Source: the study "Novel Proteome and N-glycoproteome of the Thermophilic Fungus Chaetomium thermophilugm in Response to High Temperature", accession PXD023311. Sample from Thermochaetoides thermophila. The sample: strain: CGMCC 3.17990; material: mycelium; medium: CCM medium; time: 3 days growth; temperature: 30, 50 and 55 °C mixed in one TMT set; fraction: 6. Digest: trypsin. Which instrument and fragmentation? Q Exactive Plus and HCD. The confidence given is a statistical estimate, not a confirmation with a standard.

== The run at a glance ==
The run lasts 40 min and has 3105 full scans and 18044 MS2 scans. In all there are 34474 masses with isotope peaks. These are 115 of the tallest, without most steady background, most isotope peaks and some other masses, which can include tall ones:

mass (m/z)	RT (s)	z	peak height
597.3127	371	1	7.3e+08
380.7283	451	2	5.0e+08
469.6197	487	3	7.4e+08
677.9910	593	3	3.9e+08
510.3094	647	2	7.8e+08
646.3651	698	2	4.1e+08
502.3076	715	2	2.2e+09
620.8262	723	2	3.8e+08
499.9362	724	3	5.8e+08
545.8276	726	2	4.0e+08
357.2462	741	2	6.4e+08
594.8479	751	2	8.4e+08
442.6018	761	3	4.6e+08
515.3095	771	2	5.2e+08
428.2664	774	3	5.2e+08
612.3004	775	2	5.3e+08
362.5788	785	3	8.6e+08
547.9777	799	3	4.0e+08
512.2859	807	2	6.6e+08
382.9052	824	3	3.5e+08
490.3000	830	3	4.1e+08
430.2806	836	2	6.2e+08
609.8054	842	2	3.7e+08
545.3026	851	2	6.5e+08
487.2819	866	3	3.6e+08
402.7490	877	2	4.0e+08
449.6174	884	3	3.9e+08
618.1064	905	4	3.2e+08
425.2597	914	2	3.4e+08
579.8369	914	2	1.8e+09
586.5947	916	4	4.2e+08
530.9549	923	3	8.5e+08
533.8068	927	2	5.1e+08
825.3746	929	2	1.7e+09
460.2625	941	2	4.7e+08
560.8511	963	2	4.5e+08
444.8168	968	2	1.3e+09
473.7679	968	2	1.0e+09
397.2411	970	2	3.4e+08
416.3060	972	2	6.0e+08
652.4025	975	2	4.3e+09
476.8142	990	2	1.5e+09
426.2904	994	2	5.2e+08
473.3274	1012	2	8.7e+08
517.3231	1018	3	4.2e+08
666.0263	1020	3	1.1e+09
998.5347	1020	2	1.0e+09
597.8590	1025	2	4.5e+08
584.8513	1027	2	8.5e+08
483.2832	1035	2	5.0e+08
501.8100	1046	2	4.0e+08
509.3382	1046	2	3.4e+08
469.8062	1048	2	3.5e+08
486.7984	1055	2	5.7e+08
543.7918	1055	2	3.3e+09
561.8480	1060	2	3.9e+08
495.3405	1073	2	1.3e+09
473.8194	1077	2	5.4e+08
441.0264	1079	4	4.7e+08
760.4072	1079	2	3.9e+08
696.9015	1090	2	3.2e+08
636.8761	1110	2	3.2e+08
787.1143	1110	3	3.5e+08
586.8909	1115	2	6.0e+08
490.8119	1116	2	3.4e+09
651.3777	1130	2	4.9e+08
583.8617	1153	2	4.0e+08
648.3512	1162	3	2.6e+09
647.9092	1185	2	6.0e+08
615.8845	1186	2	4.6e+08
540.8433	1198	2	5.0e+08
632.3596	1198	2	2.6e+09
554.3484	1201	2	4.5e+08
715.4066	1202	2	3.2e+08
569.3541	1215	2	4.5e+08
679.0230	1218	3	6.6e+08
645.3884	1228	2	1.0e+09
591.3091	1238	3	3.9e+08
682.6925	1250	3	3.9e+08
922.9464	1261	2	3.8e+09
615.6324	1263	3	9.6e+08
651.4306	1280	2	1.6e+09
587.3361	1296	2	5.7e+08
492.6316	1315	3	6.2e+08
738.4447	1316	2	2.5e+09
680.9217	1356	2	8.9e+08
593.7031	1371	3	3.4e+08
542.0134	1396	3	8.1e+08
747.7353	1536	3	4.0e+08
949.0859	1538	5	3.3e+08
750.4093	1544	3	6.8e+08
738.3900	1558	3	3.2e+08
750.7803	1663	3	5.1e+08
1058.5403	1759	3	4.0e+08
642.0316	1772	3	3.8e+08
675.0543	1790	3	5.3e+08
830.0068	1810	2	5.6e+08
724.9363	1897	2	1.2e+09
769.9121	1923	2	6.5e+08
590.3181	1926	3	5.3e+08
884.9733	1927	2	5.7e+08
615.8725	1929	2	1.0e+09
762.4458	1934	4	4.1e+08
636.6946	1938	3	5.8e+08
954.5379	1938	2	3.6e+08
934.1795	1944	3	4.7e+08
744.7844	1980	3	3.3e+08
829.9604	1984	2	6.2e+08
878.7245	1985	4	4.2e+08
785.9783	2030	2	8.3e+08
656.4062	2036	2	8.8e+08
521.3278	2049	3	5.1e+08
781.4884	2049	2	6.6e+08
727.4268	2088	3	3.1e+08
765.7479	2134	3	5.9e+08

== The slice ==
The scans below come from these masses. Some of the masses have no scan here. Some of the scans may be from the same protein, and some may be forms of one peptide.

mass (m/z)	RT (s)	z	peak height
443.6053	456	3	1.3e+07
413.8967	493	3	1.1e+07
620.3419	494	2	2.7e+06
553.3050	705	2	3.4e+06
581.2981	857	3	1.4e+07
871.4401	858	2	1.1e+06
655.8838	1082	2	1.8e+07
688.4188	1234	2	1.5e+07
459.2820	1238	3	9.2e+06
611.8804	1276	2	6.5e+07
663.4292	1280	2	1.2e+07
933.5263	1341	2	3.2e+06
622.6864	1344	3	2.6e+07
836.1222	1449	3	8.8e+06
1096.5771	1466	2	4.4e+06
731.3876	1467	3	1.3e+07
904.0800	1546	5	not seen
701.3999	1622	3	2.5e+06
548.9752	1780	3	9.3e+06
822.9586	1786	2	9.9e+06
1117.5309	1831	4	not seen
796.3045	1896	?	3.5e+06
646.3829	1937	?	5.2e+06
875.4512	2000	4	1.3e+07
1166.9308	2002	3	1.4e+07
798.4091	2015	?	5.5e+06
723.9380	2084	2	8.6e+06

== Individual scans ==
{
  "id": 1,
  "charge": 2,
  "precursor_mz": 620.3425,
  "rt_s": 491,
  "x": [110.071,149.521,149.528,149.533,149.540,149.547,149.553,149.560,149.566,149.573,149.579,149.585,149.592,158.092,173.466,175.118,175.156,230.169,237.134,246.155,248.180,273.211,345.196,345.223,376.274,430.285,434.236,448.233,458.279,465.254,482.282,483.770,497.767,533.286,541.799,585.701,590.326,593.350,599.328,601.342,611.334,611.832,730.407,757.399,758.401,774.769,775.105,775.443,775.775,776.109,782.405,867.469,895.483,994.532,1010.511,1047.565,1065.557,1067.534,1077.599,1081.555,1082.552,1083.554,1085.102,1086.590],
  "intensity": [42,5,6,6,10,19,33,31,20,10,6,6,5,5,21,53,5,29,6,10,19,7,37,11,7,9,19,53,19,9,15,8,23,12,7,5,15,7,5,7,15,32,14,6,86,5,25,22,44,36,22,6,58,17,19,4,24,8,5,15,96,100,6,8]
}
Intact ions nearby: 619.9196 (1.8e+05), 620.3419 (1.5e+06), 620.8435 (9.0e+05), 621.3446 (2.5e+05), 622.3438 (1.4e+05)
Assignment: [TMT6plex]-DLYHHVAR (confidence 0.99)
From: Major facilitator superfamily (MFS) profile domain-containing protein (CTHT_0040210, G0S8S9, Chaetomium thermophilum)
Ion assignments:
175.118  y1 +R
246.155  y2 +A
345.223  y3 +V
482.282  y4 +H
782.405  y6 +YH
895.483  y7 +L
345.196  b1 +[TMT6plex]-D
458.279  b2 +L
758.401  b4 +YH
448.233  b5^2 +H
994.532  b6 +V
497.767  b6^2
1065.557  b7 +A
533.286  b7^2
158.092  y1-17
465.254  y4-17
430.285  a2
593.350  a3
730.407  a4
611.334  p-18^2
611.832  p-17^2
237.134  int(HV)
110.071  immonium H
230.169  cleaved tag

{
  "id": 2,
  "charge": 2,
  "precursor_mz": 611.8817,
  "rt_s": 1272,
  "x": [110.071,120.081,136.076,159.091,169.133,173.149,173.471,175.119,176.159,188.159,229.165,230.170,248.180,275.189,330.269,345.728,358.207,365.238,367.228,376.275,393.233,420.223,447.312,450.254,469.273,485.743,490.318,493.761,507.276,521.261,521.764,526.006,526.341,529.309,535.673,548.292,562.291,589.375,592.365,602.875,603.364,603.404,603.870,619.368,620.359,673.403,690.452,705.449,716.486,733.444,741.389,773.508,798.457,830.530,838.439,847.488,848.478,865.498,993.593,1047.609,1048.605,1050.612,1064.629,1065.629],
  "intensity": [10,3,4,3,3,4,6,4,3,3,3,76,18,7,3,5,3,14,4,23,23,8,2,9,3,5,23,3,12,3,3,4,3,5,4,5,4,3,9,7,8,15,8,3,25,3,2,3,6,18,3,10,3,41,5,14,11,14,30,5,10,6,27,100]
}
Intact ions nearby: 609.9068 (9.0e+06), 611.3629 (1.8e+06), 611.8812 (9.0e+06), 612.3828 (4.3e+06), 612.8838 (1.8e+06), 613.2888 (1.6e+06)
Assignment: [TMT6plex]-YGGLLNK[TMT6plex] (confidence 0.99)
From: beta-glucosidase (CTHT_0070390, G0SHK8, Chaetomium thermophilum)
Ion assignments:
376.275  y1 +K[TMT6plex]
490.318  y2 +N
603.404  y3 +L
716.486  y4 +L
773.508  y5 +G
830.530  y6 +G
393.233  b1 +[TMT6plex]-Y
450.254  b2 +G
507.276  b3 +G
620.359  b4 +L
733.444  b5 +L
847.488  b6 +N
365.238  a1
592.365  a4
705.449  a5
602.875  p-18^2
603.364  p-17^2
136.076  immonium Y
230.170  cleaved tag
603.870  p-17^2 isotope

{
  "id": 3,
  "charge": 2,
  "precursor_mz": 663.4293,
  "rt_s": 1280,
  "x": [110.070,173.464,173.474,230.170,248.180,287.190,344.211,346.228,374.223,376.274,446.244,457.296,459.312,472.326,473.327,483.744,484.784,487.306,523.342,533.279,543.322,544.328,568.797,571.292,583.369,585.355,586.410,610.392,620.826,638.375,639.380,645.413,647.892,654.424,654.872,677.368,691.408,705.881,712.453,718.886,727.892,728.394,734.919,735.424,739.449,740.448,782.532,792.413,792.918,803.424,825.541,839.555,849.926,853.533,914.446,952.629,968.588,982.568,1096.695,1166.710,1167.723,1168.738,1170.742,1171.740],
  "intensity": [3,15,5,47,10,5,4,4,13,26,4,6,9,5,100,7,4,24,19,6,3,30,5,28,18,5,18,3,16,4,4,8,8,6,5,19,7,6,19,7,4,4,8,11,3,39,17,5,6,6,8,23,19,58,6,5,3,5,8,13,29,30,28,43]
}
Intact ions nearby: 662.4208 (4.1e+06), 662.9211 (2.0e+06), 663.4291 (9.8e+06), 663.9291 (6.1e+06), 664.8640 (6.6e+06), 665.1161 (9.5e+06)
Assignment: [TMT6plex]-GSLGPVLPK[TMT6plex] (confidence 0.99)
From: Putative rho-GTPase-activating protein (CTHT_0029220, G0S834, Chaetomium thermophilum)
Ion assignments:
376.274  y1 +K[TMT6plex]
473.327  y2 +P
586.410  y3 +L
782.532  y5 +PV
839.555  y6 +G
952.629  y7 +L
287.190  b1 +[TMT6plex]-G
374.223  b2 +S
487.306  b3 +L
544.328  b4 +G
740.448  b6 +PV
853.533  b7 +L
346.228  a2
459.312  a3
712.453  a6
825.541  a7
654.424  p-18^2
230.170  cleaved tag

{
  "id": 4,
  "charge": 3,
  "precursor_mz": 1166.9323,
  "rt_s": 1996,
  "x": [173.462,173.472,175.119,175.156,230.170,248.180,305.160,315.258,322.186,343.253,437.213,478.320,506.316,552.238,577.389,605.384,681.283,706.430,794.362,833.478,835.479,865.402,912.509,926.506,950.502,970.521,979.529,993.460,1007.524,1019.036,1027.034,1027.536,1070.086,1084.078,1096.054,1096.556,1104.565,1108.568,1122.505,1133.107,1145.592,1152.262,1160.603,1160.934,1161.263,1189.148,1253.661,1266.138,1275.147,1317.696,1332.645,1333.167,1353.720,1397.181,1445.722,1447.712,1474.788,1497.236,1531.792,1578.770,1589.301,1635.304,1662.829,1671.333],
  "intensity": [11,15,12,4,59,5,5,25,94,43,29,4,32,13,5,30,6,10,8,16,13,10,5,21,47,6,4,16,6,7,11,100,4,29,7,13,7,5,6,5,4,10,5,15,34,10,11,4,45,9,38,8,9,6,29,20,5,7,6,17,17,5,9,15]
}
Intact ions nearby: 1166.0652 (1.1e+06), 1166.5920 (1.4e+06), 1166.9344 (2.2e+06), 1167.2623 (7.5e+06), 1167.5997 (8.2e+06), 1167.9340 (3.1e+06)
Assignment: [TMT6plex]-IYVTEN[Deamidated]GTSLK[TMT6plex]GESDLPLEQALEDDFR (confidence 0.99)
From: beta-glucosidase (CTHT_0070390, G0SHK8, Chaetomium thermophilum)
Ion assignments:
175.119  y1 +R
322.186  y2 +F
437.213  y3 +D
552.238  y4 +D
681.283  y5 +E
794.362  y6 +L
865.402  y7 +A
993.460  y8 +Q
1122.505  y9 +E
1332.645  y11 +PL
1445.722  y12 +L
1096.054  y17^2
1275.147  y21^2
1397.181  y23^2 +EN[Deamidated]
1447.712  y24^2 +T
1497.236  y25^2 +V
1578.770  y26^2 +Y
343.253  b1 +[TMT6plex]-I
506.316  b2 +Y
605.384  b3 +V
706.430  b4 +T
835.479  b5 +E
950.502  b6 +N[Deamidated]
1007.524  b7 +G
1108.568  b8 +T
833.478  b11^2 +SLK[TMT6plex]
926.506  b13^2 +GE
1027.536  b15^2 +SD
1084.078  b16^2 +L
1189.148  b18^2 +PL
1253.661  b19^2 +E
1317.696  b20^2 +Q
1531.792  b24^2
1589.301  b25^2 +D
1662.829  b26^2 +F
305.160  y2-17
1266.138  y21-18^2
315.258  a1
478.320  a2
577.389  a3
979.529  a7
1160.934  p-18^3
1161.263  p-17^3
230.170  cleaved tag
1096.556  y17^2 isotope

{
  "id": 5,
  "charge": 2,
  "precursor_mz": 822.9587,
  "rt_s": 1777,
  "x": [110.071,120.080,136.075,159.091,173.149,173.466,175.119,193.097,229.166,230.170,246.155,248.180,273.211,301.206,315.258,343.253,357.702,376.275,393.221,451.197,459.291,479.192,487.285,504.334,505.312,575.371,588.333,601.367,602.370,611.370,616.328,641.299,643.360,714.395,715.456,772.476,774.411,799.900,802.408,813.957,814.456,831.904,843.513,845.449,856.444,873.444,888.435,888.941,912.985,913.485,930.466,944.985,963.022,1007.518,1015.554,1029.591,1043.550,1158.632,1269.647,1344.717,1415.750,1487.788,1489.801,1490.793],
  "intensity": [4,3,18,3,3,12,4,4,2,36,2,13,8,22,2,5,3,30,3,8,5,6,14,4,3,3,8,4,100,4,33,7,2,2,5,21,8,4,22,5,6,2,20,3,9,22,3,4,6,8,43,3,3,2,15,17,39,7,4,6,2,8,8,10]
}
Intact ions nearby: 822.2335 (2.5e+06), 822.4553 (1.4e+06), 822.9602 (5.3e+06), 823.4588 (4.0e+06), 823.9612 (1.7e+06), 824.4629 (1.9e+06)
Assignment: [TMT6plex]-AWEWAGIPEK[TMT6plex] (confidence 0.99)
From: Putative rho-GTPase-activating protein (CTHT_0029220, G0S834, Chaetomium thermophilum)
Ion assignments:
376.275  y1 +K[TMT6plex]
505.312  y2 +E
602.370  y3 +P
715.456  y4 +I
772.476  y5 +G
843.513  y6 +A
1029.591  y7 +W
1158.632  y8 +E
1344.717  y9 +W
301.206  b1 +[TMT6plex]-A
487.285  b2 +W
616.328  b3 +E
802.408  b4 +W
873.444  b5 +A
930.466  b6 +G
1043.550  b7 +I
1269.647  b9 +PE
273.211  a1
459.291  a2
588.333  a3
774.411  a4
845.449  a5
1015.554  a7
813.957  p-18^2
159.091  immonium W
230.170  cleaved tag
814.456  p-18^2 isotope

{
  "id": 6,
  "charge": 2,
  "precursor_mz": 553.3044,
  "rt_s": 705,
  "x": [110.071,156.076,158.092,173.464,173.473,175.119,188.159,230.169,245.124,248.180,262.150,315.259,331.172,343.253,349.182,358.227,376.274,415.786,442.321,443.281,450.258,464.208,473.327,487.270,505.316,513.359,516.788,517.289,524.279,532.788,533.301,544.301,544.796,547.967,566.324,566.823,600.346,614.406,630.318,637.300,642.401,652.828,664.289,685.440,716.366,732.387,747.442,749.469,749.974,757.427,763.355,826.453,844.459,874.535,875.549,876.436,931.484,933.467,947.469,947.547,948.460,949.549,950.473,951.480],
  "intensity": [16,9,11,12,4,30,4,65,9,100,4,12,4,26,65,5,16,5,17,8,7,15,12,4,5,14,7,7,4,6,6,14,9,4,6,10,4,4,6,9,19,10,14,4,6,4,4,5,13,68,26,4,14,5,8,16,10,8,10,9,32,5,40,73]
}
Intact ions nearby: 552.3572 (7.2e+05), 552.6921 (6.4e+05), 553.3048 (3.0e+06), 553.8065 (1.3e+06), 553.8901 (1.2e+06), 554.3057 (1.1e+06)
Assignment: [TMT6plex]-LVAEDSSR (confidence 0.99)
From: non-specific serine/threonine protein kinase (CTHT_0007100, G0RYL3, Chaetomium thermophilum)
Ion assignments:
175.119  y1 +R
262.150  y2 +S
349.182  y3 +S
464.208  y4 +D
664.289  y6 +AE
763.355  y7 +V
343.253  b1 +[TMT6plex]-L
442.321  b2 +V
513.359  b3 +A
642.401  b4 +E
757.427  b5 +D
844.459  b6 +S
931.484  b7 +S
158.092  y1-17
245.124  y2-17
331.172  y3-18
826.453  b6-18
315.259  a1
614.406  a4
544.301  p-18^2
544.796  p-17^2
230.169  cleaved tag

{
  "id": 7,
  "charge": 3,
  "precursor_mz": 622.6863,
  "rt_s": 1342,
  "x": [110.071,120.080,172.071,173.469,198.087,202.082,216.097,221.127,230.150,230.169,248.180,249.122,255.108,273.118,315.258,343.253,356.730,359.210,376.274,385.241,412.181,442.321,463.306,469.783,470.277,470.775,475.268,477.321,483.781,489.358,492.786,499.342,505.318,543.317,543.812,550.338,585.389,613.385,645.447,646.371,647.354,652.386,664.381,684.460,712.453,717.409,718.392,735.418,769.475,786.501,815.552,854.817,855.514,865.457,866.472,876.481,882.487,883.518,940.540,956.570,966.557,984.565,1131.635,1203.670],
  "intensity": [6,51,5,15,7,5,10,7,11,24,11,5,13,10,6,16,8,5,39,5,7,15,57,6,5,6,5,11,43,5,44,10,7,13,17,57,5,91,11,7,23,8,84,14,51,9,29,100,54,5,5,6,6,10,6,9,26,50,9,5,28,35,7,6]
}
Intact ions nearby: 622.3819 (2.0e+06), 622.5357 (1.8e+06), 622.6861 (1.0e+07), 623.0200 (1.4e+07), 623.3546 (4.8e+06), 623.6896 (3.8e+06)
Assignment: [TMT6plex]-LVGNVGNTFANSSK[TMT6plex] (confidence 0.99)
From: Putative rho-GTPase-activating protein (CTHT_0029220, G0S834, Chaetomium thermophilum)
Ion assignments:
376.274  y1 +K[TMT6plex]
463.306  y2 +S
550.338  y3 +S
664.381  y4 +N
735.418  y5 +A
882.487  y6 +F
343.253  b1 +[TMT6plex]-L
442.321  b2 +V
499.342  b3 +G
613.385  b4 +N
712.453  b5 +V
769.475  b6 +G
883.518  b7 +N
984.565  b8 +T
1131.635  b9 +F
646.371  y4-18
647.354  y4-17
717.409  y5-18
718.392  y5-17
359.210  y5-18^2
865.457  y6-17
966.557  b8-18
315.258  a1
585.389  a4
684.460  a5
956.570  a8
172.071  int(GN)
198.087  int(NT-18)
202.082  int(NS)
216.097  int(NT)
221.127  int(TF-28)
249.122  int(TF)
255.108  int(GNT-18)
273.118  int(GNT)
120.080  immonium F
230.169  cleaved tag

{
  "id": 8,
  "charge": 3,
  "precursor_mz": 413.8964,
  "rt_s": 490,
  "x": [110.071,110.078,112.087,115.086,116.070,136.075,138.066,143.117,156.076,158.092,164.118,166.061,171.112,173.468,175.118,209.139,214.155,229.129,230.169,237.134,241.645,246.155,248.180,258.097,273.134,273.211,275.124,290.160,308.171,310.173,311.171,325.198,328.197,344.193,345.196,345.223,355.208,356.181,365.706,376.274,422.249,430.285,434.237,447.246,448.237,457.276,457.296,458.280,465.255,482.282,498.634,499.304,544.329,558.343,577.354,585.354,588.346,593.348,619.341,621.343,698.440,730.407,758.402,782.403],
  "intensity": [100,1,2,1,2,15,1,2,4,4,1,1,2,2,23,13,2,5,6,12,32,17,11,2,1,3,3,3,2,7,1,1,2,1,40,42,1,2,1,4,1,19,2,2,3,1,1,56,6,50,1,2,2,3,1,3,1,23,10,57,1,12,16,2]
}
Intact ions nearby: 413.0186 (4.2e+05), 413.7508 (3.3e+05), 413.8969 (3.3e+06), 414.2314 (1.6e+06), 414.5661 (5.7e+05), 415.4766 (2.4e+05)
The same neutral mass as scan 1, at another charge and at about the same time. Shared peaks include scan 1's b2, b4, b5^2, y1, y2, y3, y4 and y6.
Assignment: [TMT6plex]-DLYHHVAR (confidence 0.99)
From: Major facilitator superfamily (MFS) profile domain-containing protein (CTHT_0040210, G0S8S9, Chaetomium thermophilum)
Ion assignments:
175.118  y1 +R
246.155  y2 +A
345.223  y3 +V
482.282  y4 +H
241.645  y4^2
619.341  y5 +H
310.173  y5^2
782.403  y6 +Y
345.196  b1 +[TMT6plex]-D
458.280  b2 +L
621.343  b3 +Y
758.402  b4 +H
448.237  b5^2 +H
158.092  y1-17
229.129  y2-17
328.197  y3-17
465.255  y4-17
430.285  a2
593.348  a3
730.407  a4
143.117  int(VA-28)
171.112  int(VA)
209.139  int(HV-28)
237.134  int(HV)
275.124  int(HH)
308.171  int(HVA)
110.071  immonium H
112.087  immonium R-17
136.075  immonium Y
230.169  cleaved tag

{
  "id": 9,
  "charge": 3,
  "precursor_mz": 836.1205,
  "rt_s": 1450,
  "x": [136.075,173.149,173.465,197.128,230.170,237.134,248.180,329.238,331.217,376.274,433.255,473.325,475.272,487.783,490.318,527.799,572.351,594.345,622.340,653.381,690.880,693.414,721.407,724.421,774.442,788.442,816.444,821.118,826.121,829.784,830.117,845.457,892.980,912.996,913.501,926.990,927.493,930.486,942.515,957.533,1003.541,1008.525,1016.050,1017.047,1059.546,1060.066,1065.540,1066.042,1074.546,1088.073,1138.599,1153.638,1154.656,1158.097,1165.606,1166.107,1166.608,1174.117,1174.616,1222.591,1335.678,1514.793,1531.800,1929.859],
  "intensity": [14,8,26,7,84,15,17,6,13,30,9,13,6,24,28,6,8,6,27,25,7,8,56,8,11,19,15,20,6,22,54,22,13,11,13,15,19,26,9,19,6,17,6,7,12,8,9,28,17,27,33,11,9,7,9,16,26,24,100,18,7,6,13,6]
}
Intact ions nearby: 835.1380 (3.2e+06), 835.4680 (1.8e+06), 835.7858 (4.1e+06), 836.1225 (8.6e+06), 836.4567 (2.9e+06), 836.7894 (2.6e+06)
Assignment: [TMT6plex]-TGSFVPRPVIYENYYNK[TMT6plex] selected as M+1 (confidence 0.99)
From: Putative rho-GTPase-activating protein (CTHT_0029220, G0S834, Chaetomium thermophilum)
Ion assignments:
376.274  y1 +K[TMT6plex]
490.318  y2 +N
653.381  y3 +Y
816.444  y4 +Y
930.486  y5 +N
1222.591  y7 +YE
1335.678  y8 +I
1531.800  y10 +PV
892.980  y12^2 +PR
942.515  y13^2 +V
1016.050  y14^2 +F
1088.073  y16^2 +GS
331.217  b1 +[TMT6plex]-T
475.272  b3 +GS
622.340  b4 +F
721.407  b5 +V
487.783  b7^2 +PR
788.442  b12^2
845.457  b13^2 +N
926.990  b14^2 +Y
1008.525  b15^2 +Y
1065.540  b16^2 +N
957.533  b7-17
527.799  b8-17^2
594.345  a4
693.414  a5
829.784  p-18^3
830.117  p-17^3
197.128  int(VP)
136.075  immonium Y
230.170  cleaved tag
927.493  b14^2 isotope
1066.042  b16^2 isotope

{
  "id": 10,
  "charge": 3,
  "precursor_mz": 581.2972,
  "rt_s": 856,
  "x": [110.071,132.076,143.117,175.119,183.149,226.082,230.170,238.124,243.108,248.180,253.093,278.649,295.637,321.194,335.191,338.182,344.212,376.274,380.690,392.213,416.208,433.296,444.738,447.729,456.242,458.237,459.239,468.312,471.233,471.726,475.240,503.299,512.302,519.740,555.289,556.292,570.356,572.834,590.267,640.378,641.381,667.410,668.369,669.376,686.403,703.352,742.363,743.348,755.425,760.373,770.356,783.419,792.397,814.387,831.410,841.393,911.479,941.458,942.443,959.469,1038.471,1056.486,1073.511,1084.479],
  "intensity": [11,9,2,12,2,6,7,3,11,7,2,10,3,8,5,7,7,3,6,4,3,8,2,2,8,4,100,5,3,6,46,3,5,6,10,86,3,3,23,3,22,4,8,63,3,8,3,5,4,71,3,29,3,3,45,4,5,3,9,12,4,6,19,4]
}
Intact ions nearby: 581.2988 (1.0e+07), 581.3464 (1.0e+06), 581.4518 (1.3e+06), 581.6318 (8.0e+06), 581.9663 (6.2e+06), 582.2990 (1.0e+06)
Assignment: [TMT6plex]-NDPINQAGIDHYR (confidence 0.99)
From: beta-glucosidase (CTHT_0070390, G0SHK8, Chaetomium thermophilum)
Ion assignments:
175.119  y1 +R
338.182  y2 +Y
475.240  y3 +H
238.124  y3^2
590.267  y4 +D
295.637  y4^2
703.352  y5 +I
760.373  y6 +G
380.690  y6^2
831.410  y7 +A
416.208  y7^2
959.469  y8 +Q
1073.511  y9 +N
344.212  b1 +[TMT6plex]-N
459.239  b2 +D
556.292  b3 +P
669.376  b4 +I
783.419  b5 +N
911.479  b6 +Q
742.363  y6-18
743.348  y6-17
814.387  y7-17
941.458  y8-18
942.443  y8-17
471.233  y8-18^2
471.726  y8-17^2
1056.486  y9-17
641.381  a4
755.425  a5
243.108  int(NQ)
253.093  int(DH)
110.071  immonium H
230.170  cleaved tag

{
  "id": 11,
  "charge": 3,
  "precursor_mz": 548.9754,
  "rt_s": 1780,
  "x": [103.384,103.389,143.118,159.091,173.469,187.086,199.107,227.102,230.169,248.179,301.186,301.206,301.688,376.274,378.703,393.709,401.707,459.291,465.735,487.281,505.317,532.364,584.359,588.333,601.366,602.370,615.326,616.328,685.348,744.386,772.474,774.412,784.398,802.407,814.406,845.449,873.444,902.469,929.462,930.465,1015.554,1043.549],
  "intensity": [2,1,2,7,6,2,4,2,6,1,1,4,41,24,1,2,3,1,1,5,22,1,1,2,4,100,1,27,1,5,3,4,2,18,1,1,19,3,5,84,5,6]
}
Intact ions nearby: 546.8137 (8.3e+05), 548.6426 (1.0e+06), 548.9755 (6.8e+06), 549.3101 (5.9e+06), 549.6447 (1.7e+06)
The same neutral mass as scan 5, in a different charge state and at about the same time. Shared peaks include that scan's b4, b5, b6, b7, y1, y2, y3 and y5.
Assignment: [TMT6plex]-AWEWAGIPEK[TMT6plex] (confidence 0.99)
From: Putative rho-GTPase-activating protein (CTHT_0029220, G0S834, Chaetomium thermophilum)
Ion assignments:
376.274  y1 +K[TMT6plex]
505.317  y2 +E
602.370  y3 +P
301.688  y3^2
772.474  y5 +GI
301.206  b1 +[TMT6plex]-A
487.281  b2 +W
616.328  b3 +E
802.407  b4 +W
873.444  b5 +A
930.465  b6 +G
1043.549  b7 +I
584.359  y3-18
784.398  b4-18
459.291  a2
588.333  a3
774.412  a4
845.449  a5
902.469  a6
1015.554  a7
199.107  int(PE-28)
227.102  int(PE)
159.091  immonium W
230.169  cleaved tag

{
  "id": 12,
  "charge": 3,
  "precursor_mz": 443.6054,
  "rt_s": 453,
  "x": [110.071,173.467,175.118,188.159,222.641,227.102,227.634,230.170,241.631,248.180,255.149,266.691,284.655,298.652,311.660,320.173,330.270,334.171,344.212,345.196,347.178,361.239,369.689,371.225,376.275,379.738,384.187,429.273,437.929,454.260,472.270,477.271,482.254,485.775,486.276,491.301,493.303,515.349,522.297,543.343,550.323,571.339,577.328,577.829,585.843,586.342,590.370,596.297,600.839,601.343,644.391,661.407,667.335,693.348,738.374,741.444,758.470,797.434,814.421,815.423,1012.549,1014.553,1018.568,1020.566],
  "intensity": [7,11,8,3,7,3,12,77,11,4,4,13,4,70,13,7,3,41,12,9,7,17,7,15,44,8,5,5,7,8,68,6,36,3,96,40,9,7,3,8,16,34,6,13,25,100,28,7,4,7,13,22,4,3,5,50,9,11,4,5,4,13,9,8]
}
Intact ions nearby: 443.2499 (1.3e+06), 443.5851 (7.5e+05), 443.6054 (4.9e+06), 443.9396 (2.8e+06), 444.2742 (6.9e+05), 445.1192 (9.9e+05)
Assignment: [TMT6plex]-NQVPERK[TMT6plex] (confidence 0.99)
From: Cytochrome c oxidase subunit 4, mitochondrial (CTHT_0072400, G0SFW7, Chaetomium thermophilum)
Ion assignments:
376.275  y1 +K[TMT6plex]
266.691  y2^2 +R
758.470  y4 +PE
379.738  y4^2
429.273  y5^2 +V
493.303  y6^2 +Q
344.212  b1 +[TMT6plex]-N
472.270  b2 +Q
571.339  b3 +V
797.434  b5 +PE
477.271  b6^2 +R
515.349  y2-17
644.391  y3-17
741.444  y4-17
371.225  y4-17^2
454.260  b2-18
543.343  a3
437.929  p-17^3
230.170  cleaved tag

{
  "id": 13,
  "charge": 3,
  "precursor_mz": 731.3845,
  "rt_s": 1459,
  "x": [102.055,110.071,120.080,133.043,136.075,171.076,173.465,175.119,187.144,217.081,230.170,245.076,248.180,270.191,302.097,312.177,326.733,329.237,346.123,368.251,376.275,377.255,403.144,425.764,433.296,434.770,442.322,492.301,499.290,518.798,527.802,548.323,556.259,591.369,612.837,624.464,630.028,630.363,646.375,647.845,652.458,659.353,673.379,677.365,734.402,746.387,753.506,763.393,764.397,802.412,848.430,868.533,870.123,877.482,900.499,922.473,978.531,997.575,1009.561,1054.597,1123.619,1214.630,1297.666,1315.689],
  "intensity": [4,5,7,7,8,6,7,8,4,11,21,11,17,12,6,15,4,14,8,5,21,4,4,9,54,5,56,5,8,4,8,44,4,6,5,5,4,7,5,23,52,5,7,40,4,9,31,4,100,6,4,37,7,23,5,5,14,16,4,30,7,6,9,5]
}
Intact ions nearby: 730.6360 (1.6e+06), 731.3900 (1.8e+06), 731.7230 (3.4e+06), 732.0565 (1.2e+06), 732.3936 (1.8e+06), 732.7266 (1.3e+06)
Assignment: [TMT6plex]-VIPITDEGC[Carbamidomethyl]TLSEDGK[TMT6plex] (confidence 0.99)
From: Putative phosphate metabolism protein (CTHT_0037950, G0S887, Chaetomium thermophilum)
Ion assignments:
376.275  y1 +K[TMT6plex]
433.296  y2 +G
548.323  y3 +D
677.365  y4 +E
764.397  y5 +S
877.482  y6 +L
978.531  y7 +T
329.237  b1 +[TMT6plex]-V
442.322  b2 +I
652.458  b4 +PI
753.506  b5 +T
868.533  b6 +D
997.575  b7 +E
1054.597  b8 +G
1214.630  b9 +C[Carbamidomethyl]
659.353  y4-18
746.387  y5-18
1297.666  b10-18
624.464  a4
217.081  int(TD)
245.076  int(DE)
302.097  int(DEG)
346.123  int(TDE)
403.144  int(TDEG)
556.259  int(PITDE)
102.055  immonium E
133.043  immonium C(cam)
230.170  cleaved tag

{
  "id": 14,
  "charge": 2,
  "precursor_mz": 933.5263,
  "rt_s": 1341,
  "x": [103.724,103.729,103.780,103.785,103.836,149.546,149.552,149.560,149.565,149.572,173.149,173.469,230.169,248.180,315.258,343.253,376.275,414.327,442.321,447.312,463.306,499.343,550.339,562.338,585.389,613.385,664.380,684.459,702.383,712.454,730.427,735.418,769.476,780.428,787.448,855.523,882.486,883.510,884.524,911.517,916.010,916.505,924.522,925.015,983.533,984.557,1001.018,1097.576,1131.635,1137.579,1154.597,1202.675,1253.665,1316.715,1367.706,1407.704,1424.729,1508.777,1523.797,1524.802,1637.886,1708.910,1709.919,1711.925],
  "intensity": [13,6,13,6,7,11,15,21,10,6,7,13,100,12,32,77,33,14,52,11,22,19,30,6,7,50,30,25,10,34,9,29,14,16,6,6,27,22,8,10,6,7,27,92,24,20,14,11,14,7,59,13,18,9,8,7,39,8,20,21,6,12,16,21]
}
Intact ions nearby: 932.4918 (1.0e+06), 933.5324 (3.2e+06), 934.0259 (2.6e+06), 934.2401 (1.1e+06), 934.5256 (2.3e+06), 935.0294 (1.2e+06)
Same neutral mass as scan 7, in a different charge state and at about the same time. Recurring here: that scan's b8, b9, y1, y2, y3, y4, y5 and y6.
Assignment: [TMT6plex]-LVGNVGNTFANSSK[TMT6plex] (confidence 0.99)
From: Putative rho-GTPase-activating protein (CTHT_0029220, G0S834, Chaetomium thermophilum)
Ion assignments:
376.275  y1 +K[TMT6plex]
463.306  y2 +S
550.339  y3 +S
664.380  y4 +N
735.418  y5 +A
882.486  y6 +F
983.533  y7 +T
1097.576  y8 +N
1154.597  y9 +G
1253.665  y10 +V
1367.706  y11 +N
1424.729  y12 +G
1523.797  y13 +V
343.253  b1 +[TMT6plex]-L
442.321  b2 +V
499.343  b3 +G
613.385  b4 +N
712.454  b5 +V
769.476  b6 +G
883.510  b7 +N
984.557  b8 +T
1131.635  b9 +F
1202.675  b10 +A
1316.715  b11 +N
1137.579  y9-17
1407.704  y12-17
315.258  a1
414.327  a2
585.389  a4
684.459  a5
855.523  a7
924.522  p-18^2
925.015  p-17^2
230.169  cleaved tag
1524.802  y13 isotope

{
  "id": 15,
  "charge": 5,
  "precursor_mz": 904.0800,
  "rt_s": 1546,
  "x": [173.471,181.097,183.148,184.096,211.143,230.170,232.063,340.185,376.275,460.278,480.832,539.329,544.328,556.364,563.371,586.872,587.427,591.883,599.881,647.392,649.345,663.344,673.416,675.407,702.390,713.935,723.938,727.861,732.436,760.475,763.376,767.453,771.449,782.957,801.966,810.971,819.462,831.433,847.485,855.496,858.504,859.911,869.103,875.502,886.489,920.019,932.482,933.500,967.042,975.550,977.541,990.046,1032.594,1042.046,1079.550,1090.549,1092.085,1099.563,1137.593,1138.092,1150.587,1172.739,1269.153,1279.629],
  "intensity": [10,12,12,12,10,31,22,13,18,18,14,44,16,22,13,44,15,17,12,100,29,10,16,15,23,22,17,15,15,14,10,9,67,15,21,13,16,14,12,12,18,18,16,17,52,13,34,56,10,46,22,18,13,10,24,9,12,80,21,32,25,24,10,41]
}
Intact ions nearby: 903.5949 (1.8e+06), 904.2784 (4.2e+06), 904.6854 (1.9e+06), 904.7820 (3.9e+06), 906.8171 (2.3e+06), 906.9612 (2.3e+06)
Assignment: [TMT6plex]-SNIPSIK[TMT6plex]VEDPAEDEDPLEIGDETYQPDQVK[TMT6plex]K[TMT6plex] selected as M+1 (confidence 0.99)
From: Putative rho-GTPase-activating protein (CTHT_0029220, G0S834, Chaetomium thermophilum)
Ion assignments:
376.275  y1 +K[TMT6plex]
480.832  y4^2 +QVK[TMT6plex]
1172.739  y6 +PD
586.872  y6^2
732.436  y8^2 +YQ
782.957  y9^2 +T
847.485  y10^2 +E
933.500  y12^2 +GD
990.046  y13^2 +I
544.328  b3 +[TMT6plex]-SNI
599.881  b7^2
713.935  b9^2 +VE
771.449  b10^2 +D
855.496  b12^2 +PA
920.019  b13^2 +E
1042.046  b15^2 +DE
1099.563  b16^2 +D
1269.153  b19^2 +PLE
810.971  b11-18^2
1090.549  b16-18^2
340.185  int(PLE)
230.170  cleaved tag

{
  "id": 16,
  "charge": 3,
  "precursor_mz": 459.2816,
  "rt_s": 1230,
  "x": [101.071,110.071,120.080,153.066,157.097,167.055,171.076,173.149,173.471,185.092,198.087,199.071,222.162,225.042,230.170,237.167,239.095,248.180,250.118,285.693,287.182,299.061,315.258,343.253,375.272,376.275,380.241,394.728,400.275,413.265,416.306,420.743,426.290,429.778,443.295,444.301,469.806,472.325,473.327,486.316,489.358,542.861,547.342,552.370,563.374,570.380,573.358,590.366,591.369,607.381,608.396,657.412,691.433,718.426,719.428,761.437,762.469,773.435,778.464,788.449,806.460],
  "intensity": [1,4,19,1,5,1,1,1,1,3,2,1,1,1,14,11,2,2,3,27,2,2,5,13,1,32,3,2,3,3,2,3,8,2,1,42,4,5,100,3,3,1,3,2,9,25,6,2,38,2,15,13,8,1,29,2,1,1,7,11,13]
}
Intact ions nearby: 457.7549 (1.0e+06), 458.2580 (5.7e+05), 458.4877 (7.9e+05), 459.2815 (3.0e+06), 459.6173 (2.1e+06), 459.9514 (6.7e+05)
Assignment: [TMT6plex]-ITFQSPPK[TMT6plex] (confidence 0.99)
From: Putative GTP-binding protein (CTHT_0028660, G0S7S6, Chaetomium thermophilum)
Ion assignments:
376.275  y1 +K[TMT6plex]
473.327  y2 +P
237.167  y2^2
570.380  y3 +P
285.693  y3^2
657.412  y4 +S
343.253  b1 +[TMT6plex]-I
444.301  b2 +T
591.369  b3 +F
719.428  b4 +Q
806.460  b5 +S
552.370  y3-18
426.290  b2-18
573.358  b3-18
788.449  b5-18
315.258  a1
416.306  a2
563.374  a3
691.433  a4
778.464  a5
157.097  int(SP-28)
185.092  int(SP)
101.071  immonium Q
120.080  immonium F
230.170  cleaved tag

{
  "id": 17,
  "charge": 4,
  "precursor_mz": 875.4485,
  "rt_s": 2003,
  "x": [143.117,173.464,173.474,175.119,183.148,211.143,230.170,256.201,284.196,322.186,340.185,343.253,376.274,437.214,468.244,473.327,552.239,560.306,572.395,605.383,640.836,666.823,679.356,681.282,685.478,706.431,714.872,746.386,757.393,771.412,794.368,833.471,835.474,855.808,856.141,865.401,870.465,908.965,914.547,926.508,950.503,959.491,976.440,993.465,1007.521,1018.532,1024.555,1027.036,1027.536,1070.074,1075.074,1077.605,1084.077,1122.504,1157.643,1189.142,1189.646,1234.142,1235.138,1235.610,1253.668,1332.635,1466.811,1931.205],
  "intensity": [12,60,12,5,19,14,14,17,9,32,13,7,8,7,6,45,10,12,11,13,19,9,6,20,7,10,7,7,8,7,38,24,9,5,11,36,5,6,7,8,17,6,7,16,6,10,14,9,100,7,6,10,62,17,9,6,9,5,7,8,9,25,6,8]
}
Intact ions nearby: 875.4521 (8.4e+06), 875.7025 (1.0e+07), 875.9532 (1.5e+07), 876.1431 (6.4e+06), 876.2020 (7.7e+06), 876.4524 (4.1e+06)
Same neutral mass as scan 4, in a different charge state and at about the same time. Recurring here: that scan's y3, y4, y5, y6, y7, y8, y9 and y11.
Assignment: [TMT6plex]-IYVTEN[Deamidated]GTSLK[TMT6plex]GESDLPLEQALEDDFR (confidence 0.99)
From: beta-glucosidase (CTHT_0070390, G0SHK8, Chaetomium thermophilum)
Ion assignments:
175.119  y1 +R
322.186  y2 +F
437.214  y3 +D
552.239  y4 +D
681.282  y5 +E
794.368  y6 +L
865.401  y7 +A
993.465  y8 +Q
1122.504  y9 +E
1332.635  y11 +PL
666.823  y11^2
343.253  b1 +[TMT6plex]-I
605.383  b3 +YV
706.431  b4 +T
835.474  b5 +E
950.503  b6 +N[Deamidated]
1007.521  b7 +G
833.471  b11^2
926.508  b13^2 +GE
1027.536  b15^2 +SD
1084.077  b16^2 +L
1189.142  b18^2 +PL
1253.668  b19^2 +E
976.440  y8-17
1018.532  b15-18^2
1075.074  b16-18^2
183.148  int(LP-28)
211.143  int(LP)
340.185  int(PLE)
468.244  int(PLEQ)
230.170  cleaved tag
1189.646  b18^2 isotope

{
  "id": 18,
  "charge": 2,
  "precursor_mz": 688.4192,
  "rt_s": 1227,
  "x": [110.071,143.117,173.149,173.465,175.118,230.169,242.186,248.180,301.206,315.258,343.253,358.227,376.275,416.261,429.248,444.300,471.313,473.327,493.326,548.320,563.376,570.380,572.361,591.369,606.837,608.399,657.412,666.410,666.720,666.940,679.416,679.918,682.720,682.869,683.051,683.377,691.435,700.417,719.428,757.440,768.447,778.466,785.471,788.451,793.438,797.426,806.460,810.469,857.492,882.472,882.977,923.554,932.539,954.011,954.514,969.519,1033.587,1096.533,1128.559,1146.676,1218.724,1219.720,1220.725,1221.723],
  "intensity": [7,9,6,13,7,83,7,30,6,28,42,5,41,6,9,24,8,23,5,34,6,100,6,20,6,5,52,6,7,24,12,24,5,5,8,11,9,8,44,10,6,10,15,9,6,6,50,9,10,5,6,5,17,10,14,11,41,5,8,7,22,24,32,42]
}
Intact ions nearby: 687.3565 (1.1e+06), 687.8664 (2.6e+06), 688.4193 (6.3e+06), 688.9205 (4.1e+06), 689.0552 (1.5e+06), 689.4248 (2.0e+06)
The same neutral mass as scan 16, at another charge and at about the same time. The peaks in common include scan 16's b2, b3, b4, b5, y1, y2, y3 and y4.
Assignment: [TMT6plex]-ITFQSPPK[TMT6plex] (confidence 0.99)
From: Putative GTP-binding protein (CTHT_0028660, G0S7S6, Chaetomium thermophilum)
Ion assignments:
376.275  y1 +K[TMT6plex]
473.327  y2 +P
570.380  y3 +P
657.412  y4 +S
785.471  y5 +Q
932.539  y6 +F
1033.587  y7 +T
343.253  b1 +[TMT6plex]-I
444.300  b2 +T
591.369  b3 +F
719.428  b4 +Q
806.460  b5 +S
768.447  y5-17
788.451  b5-18
315.258  a1
563.376  a3
691.435  a4
778.466  a5
679.416  p-18^2
230.169  cleaved tag

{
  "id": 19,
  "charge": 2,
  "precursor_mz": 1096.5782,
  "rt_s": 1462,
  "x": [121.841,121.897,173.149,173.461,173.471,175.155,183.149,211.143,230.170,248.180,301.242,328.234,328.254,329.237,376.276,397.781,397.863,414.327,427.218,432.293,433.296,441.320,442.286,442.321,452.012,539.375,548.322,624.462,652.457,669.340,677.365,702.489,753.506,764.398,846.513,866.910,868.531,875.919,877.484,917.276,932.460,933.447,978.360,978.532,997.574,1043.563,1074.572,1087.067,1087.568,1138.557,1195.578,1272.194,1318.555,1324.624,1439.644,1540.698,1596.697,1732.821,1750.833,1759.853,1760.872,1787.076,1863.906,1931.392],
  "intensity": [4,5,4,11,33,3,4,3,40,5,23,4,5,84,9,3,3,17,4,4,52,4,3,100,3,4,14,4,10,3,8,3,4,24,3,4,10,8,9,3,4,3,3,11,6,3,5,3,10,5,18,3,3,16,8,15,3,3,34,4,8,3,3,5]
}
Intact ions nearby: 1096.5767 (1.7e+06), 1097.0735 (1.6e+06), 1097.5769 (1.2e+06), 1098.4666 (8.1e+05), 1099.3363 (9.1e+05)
The same neutral mass as scan 13, at another charge and at about the same time. Shared peaks include that scan's b7, y1, y2, y3, y4, y5, y6 and y7.
Assignment: [TMT6plex]-VIPITDEGC[Carbamidomethyl]TLSEDGK[TMT6plex] (confidence 0.99)
From: Putative phosphate metabolism protein (CTHT_0037950, G0S887, Chaetomium thermophilum)
Ion assignments:
376.276  y1 +K[TMT6plex]
433.296  y2 +G
548.322  y3 +D
677.365  y4 +E
764.398  y5 +S
877.484  y6 +L
978.532  y7 +T
1138.557  y8 +C[Carbamidomethyl]
1195.578  y9 +G
1324.624  y10 +E
1439.644  y11 +D
1540.698  y12 +T
1750.833  y14 +PI
875.919  y14^2
1863.906  y15 +I
932.460  y15^2
329.237  b1 +[TMT6plex]-V
442.321  b2 +I
539.375  b3 +P
652.457  b4 +I
753.506  b5 +T
868.531  b6 +D
997.574  b7 +E
1759.853  b14
1732.821  y14-18
866.910  y14-18^2
301.242  a1
414.327  a2
624.462  a4
1087.568  p-18^2
183.149  int(IP-28)
211.143  int(IP)
427.218  int(PITD)
230.170  cleaved tag

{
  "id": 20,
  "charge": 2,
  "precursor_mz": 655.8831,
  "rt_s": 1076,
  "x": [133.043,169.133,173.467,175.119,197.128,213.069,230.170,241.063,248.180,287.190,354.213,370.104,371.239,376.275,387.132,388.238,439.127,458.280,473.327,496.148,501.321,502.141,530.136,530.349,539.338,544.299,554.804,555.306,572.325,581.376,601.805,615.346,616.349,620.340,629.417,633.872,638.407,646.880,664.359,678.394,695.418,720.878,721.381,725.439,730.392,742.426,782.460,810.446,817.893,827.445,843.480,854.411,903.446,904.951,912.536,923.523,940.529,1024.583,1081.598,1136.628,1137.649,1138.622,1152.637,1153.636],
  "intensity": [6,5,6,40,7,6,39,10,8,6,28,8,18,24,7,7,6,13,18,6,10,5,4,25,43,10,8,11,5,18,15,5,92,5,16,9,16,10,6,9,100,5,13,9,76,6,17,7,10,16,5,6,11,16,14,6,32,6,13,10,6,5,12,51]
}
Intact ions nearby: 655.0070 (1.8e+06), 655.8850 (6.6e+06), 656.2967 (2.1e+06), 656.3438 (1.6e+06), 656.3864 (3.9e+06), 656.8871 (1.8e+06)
Assignment: [TMT6plex]-GTLDNPIPVR (confidence 0.99)
From: Cytochrome c oxidase subunit 4, mitochondrial (CTHT_0072400, G0SFW7, Chaetomium thermophilum)
Ion assignments:
175.119  y1 +R
371.239  y3 +PV
581.376  y5 +PI
695.418  y6 +N
810.446  y7 +D
923.523  y8 +L
1024.583  y9 +T
287.190  b1 +[TMT6plex]-G
388.238  b2 +T
501.321  b3 +L
616.349  b4 +D
730.392  b5 +N
827.445  b6 +P
940.529  b7 +I
354.213  y3-17
678.394  y6-17
473.327  a3
912.536  a7
646.880  p-18^2
169.133  int(PV-28)
197.128  int(PV)
230.170  cleaved tag

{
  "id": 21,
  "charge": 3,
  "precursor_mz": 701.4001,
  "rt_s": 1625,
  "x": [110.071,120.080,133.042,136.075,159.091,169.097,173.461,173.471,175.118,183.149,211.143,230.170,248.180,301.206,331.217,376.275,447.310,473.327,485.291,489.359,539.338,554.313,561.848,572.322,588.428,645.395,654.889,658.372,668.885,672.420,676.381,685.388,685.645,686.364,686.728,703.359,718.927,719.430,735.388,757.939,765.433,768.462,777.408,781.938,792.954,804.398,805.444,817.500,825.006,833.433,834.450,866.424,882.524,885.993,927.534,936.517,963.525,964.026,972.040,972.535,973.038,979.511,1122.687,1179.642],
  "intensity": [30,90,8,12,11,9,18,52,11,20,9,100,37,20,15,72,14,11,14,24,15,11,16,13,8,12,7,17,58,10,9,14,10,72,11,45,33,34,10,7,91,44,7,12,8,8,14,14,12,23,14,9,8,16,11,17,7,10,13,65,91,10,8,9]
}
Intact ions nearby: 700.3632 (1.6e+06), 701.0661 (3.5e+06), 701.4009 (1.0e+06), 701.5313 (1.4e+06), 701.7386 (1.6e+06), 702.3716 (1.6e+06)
Assignment: [TMT6plex]-TWADYLK[TMT6plex]PEYK[TMT6plex] selected as M+1 (confidence 0.99)
From: Cytochrome c oxidase subunit 4, mitochondrial (CTHT_0072400, G0SFW7, Chaetomium thermophilum)
Ion assignments:
376.275  y1 +K[TMT6plex]
539.338  y2 +Y
765.433  y4 +PE
1122.687  y5 +K[TMT6plex]
561.848  y5^2
792.954  y9^2
885.993  y10^2 +W
331.217  b1 +[TMT6plex]-T
703.359  b4 +WAD
866.424  b5 +Y
979.511  b6 +L
668.885  b7^2 +K[TMT6plex]
781.938  b9^2 +PE
136.075  immonium Y
159.091  immonium W
230.170  cleaved tag

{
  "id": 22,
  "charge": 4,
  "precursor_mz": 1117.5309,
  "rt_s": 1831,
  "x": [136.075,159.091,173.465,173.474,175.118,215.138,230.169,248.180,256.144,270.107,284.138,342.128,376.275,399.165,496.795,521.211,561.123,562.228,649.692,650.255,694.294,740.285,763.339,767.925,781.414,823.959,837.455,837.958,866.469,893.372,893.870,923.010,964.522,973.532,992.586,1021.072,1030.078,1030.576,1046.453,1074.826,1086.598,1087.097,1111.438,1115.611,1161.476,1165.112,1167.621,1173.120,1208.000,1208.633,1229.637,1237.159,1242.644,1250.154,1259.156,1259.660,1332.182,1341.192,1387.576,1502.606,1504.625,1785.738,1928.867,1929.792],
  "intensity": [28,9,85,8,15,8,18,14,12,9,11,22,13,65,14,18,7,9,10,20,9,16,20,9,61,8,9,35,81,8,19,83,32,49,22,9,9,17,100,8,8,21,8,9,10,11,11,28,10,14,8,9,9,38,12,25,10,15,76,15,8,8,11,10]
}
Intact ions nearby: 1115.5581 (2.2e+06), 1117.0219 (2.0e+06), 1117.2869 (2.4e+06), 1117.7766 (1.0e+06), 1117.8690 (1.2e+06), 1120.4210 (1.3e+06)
Assignment: [TMT6plex]-EEFK[TMT6plex]PTQGGEIGITLNGDATYPWDPEDPADIEAC[Carbamidomethyl]DR selected as M+2 (confidence 0.90) / [TMT6plex]-EEFK[TMT6plex]PTQGGEIGITLN[Deamidated]GDATYPWDPEDPADIEAC[Carbamidomethyl]DR selected as M+1 (confidence 0.05)
From: beta-glucosidase (CTHT_0070390, G0SHK8, Chaetomium thermophilum)
Ion assignments for the leading candidate:
175.118  y1 +R
521.211  y4 +AC[Carbamidomethyl]D
650.255  y5 +E
763.339  y6 +I
1046.453  y9 +PAD
1161.476  y10 +D
1387.576  y12 +PE
694.294  y12^2
1502.606  y13 +D
1785.738  y15 +PW
893.372  y15^2
992.586  b4
496.795  b4^2
781.414  b10^2
837.958  b11^2 +I
866.469  b12^2 +G
923.010  b13^2 +I
973.532  b14^2 +T
1030.078  b15^2 +L
1087.097  b16^2 +N
1115.611  b17^2 +G
1173.120  b18^2 +D
1208.633  b19^2 +A
1259.156  b20^2 +T
964.522  b14-18^2
1021.072  b15-18^2
1250.154  b20-18^2
1332.182  b21-17^2
215.138  int(IT)
256.144  int(PW-28)
284.138  int(PW)
342.128  int(DPE)
399.165  int(PWD)
562.228  int(YPWD)
740.285  int(PWDPED)
136.075  immonium Y
159.091  immonium W
230.169  cleaved tag
893.870  y15^2 isotope
1030.576  b15^2 isotope
1259.660  b20^2 isotope

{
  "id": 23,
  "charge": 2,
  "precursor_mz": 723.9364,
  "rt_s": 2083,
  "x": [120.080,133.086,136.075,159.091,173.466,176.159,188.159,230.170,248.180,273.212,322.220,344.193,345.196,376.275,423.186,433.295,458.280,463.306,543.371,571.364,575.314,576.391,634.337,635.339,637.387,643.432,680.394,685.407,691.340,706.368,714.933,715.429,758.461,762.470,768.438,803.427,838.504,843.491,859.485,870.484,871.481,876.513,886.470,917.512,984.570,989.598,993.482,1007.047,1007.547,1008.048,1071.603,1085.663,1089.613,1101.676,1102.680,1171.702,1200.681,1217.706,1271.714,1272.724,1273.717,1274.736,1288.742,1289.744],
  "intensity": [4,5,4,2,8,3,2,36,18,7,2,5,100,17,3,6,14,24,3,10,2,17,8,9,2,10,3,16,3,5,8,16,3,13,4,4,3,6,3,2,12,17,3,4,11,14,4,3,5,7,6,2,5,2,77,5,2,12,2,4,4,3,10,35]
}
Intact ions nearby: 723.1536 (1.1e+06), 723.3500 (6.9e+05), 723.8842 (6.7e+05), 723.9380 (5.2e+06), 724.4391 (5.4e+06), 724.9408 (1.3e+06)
Assignment: [TMT6plex]-N[Deamidated]LLNWLSK[TMT6plex] (confidence 0.99)
From: beta-glucosidase (CTHT_0070390, G0SHK8, Chaetomium thermophilum)
Ion assignments:
376.275  y1 +K[TMT6plex]
463.306  y2 +S
576.391  y3 +L
762.470  y4 +W
876.513  y5 +N
989.598  y6 +L
1102.680  y7 +L
345.196  b1 +[TMT6plex]-N[Deamidated]
458.280  b2 +L
571.364  b3 +L
685.407  b4 +N
871.481  b5 +W
984.570  b6 +L
1071.603  b7 +S
859.485  y5-17
1085.663  y7-17
543.371  a3
843.491  a5
714.933  p-18^2
715.429  p-17^2
159.091  immonium W
230.170  cleaved tag

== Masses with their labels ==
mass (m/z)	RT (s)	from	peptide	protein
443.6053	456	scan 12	[TMT6plex]-NQVPERK[TMT6plex]	Cytochrome c oxidase subunit 4, mitochondrial (G0SFW7)
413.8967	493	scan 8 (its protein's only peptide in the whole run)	[TMT6plex]-DLYHHVAR	Major facilitator superfamily (MFS) profile domain-containing protein (G0S8S9) (rests on one peptide)
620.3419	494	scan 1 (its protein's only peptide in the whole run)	[TMT6plex]-DLYHHVAR	Major facilitator superfamily (MFS) profile domain-containing protein (G0S8S9) (rests on one peptide)
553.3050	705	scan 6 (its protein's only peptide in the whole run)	[TMT6plex]-LVAEDSSR	non-specific serine/threonine protein kinase (G0RYL3) (rests on one peptide)
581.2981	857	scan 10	[TMT6plex]-NDPINQAGIDHYR	beta-glucosidase (G0SHK8)
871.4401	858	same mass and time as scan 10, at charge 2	[TMT6plex]-NDPINQAGIDHYR	beta-glucosidase (G0SHK8)
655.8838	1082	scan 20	[TMT6plex]-GTLDNPIPVR	Cytochrome c oxidase subunit 4, mitochondrial (G0SFW7)
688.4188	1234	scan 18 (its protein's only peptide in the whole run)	[TMT6plex]-ITFQSPPK[TMT6plex]	Putative GTP-binding protein (G0S7S6) (rests on one peptide)
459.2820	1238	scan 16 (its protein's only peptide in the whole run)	[TMT6plex]-ITFQSPPK[TMT6plex]	Putative GTP-binding protein (G0S7S6) (rests on one peptide)
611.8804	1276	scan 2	[TMT6plex]-YGGLLNK[TMT6plex]	beta-glucosidase (G0SHK8)
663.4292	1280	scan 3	[TMT6plex]-GSLGPVLPK[TMT6plex]	Putative rho-GTPase-activating protein (G0S834)
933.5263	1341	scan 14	[TMT6plex]-LVGNVGNTFANSSK[TMT6plex]	Putative rho-GTPase-activating protein (G0S834)
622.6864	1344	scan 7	[TMT6plex]-LVGNVGNTFANSSK[TMT6plex]	Putative rho-GTPase-activating protein (G0S834)
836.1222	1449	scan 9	[TMT6plex]-TGSFVPRPVIYENYYNK[TMT6plex] selected as M+1	Putative rho-GTPase-activating protein (G0S834)
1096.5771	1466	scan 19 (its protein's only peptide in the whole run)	[TMT6plex]-VIPITDEGC[Carbamidomethyl]TLSEDGK[TMT6plex]	Putative phosphate metabolism protein (G0S887) (rests on one peptide)
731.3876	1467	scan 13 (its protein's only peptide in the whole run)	[TMT6plex]-VIPITDEGC[Carbamidomethyl]TLSEDGK[TMT6plex]	Putative phosphate metabolism protein (G0S887) (rests on one peptide)
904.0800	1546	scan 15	[TMT6plex]-SNIPSIK[TMT6plex]VEDPAEDEDPLEIGDETYQPDQVK[TMT6plex]K[TMT6plex] selected as M+1	Putative rho-GTPase-activating protein (G0S834)
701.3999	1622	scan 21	[TMT6plex]-TWADYLK[TMT6plex]PEYK[TMT6plex] selected as M+1	Cytochrome c oxidase subunit 4, mitochondrial (G0SFW7)
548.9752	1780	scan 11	[TMT6plex]-AWEWAGIPEK[TMT6plex]	Putative rho-GTPase-activating protein (G0S834)
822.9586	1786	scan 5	[TMT6plex]-AWEWAGIPEK[TMT6plex]	Putative rho-GTPase-activating protein (G0S834)
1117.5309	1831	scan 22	[TMT6plex]-EEFK[TMT6plex]PTQGGEIGITLNGDATYPWDPEDPADIEAC[Carbamidomethyl]DR selected as M+2	beta-glucosidase (G0SHK8)
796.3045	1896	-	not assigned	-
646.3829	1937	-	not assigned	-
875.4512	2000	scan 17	[TMT6plex]-IYVTEN[Deamidated]GTSLK[TMT6plex]GESDLPLEQALEDDFR	beta-glucosidase (G0SHK8)
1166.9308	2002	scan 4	[TMT6plex]-IYVTEN[Deamidated]GTSLK[TMT6plex]GESDLPLEQALEDDFR	beta-glucosidase (G0SHK8)
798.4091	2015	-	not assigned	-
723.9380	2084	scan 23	[TMT6plex]-N[Deamidated]LLNWLSK[TMT6plex]	beta-glucosidase (G0SHK8)

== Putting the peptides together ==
- Scans 2, 4, 10, 17, 22 and 23: 5 peptides of beta-glucosidase (CTHT_0070390, G0SHK8, Chaetomium thermophilum). These scans cover residues 89-101, 131-137, 220-255, 359-366 and 373-399 of its 500 residues.
- Scans 3, 5, 7, 9, 11, 14 and 15: 5 peptides of Putative rho-GTPase-activating protein (CTHT_0029220, G0S834, Chaetomium thermophilum). These scans cover residues 175-206, 268-281, 290-299, 441-457 and 752-760 of its 899 residues.
- Scans 12, 20 and 21: 3 peptides of Cytochrome c oxidase subunit 4, mitochondrial (CTHT_0072400, G0SFW7, Chaetomium thermophilum). These scans cover residues 32-38, 97-106 and 174-184 of its 186 residues.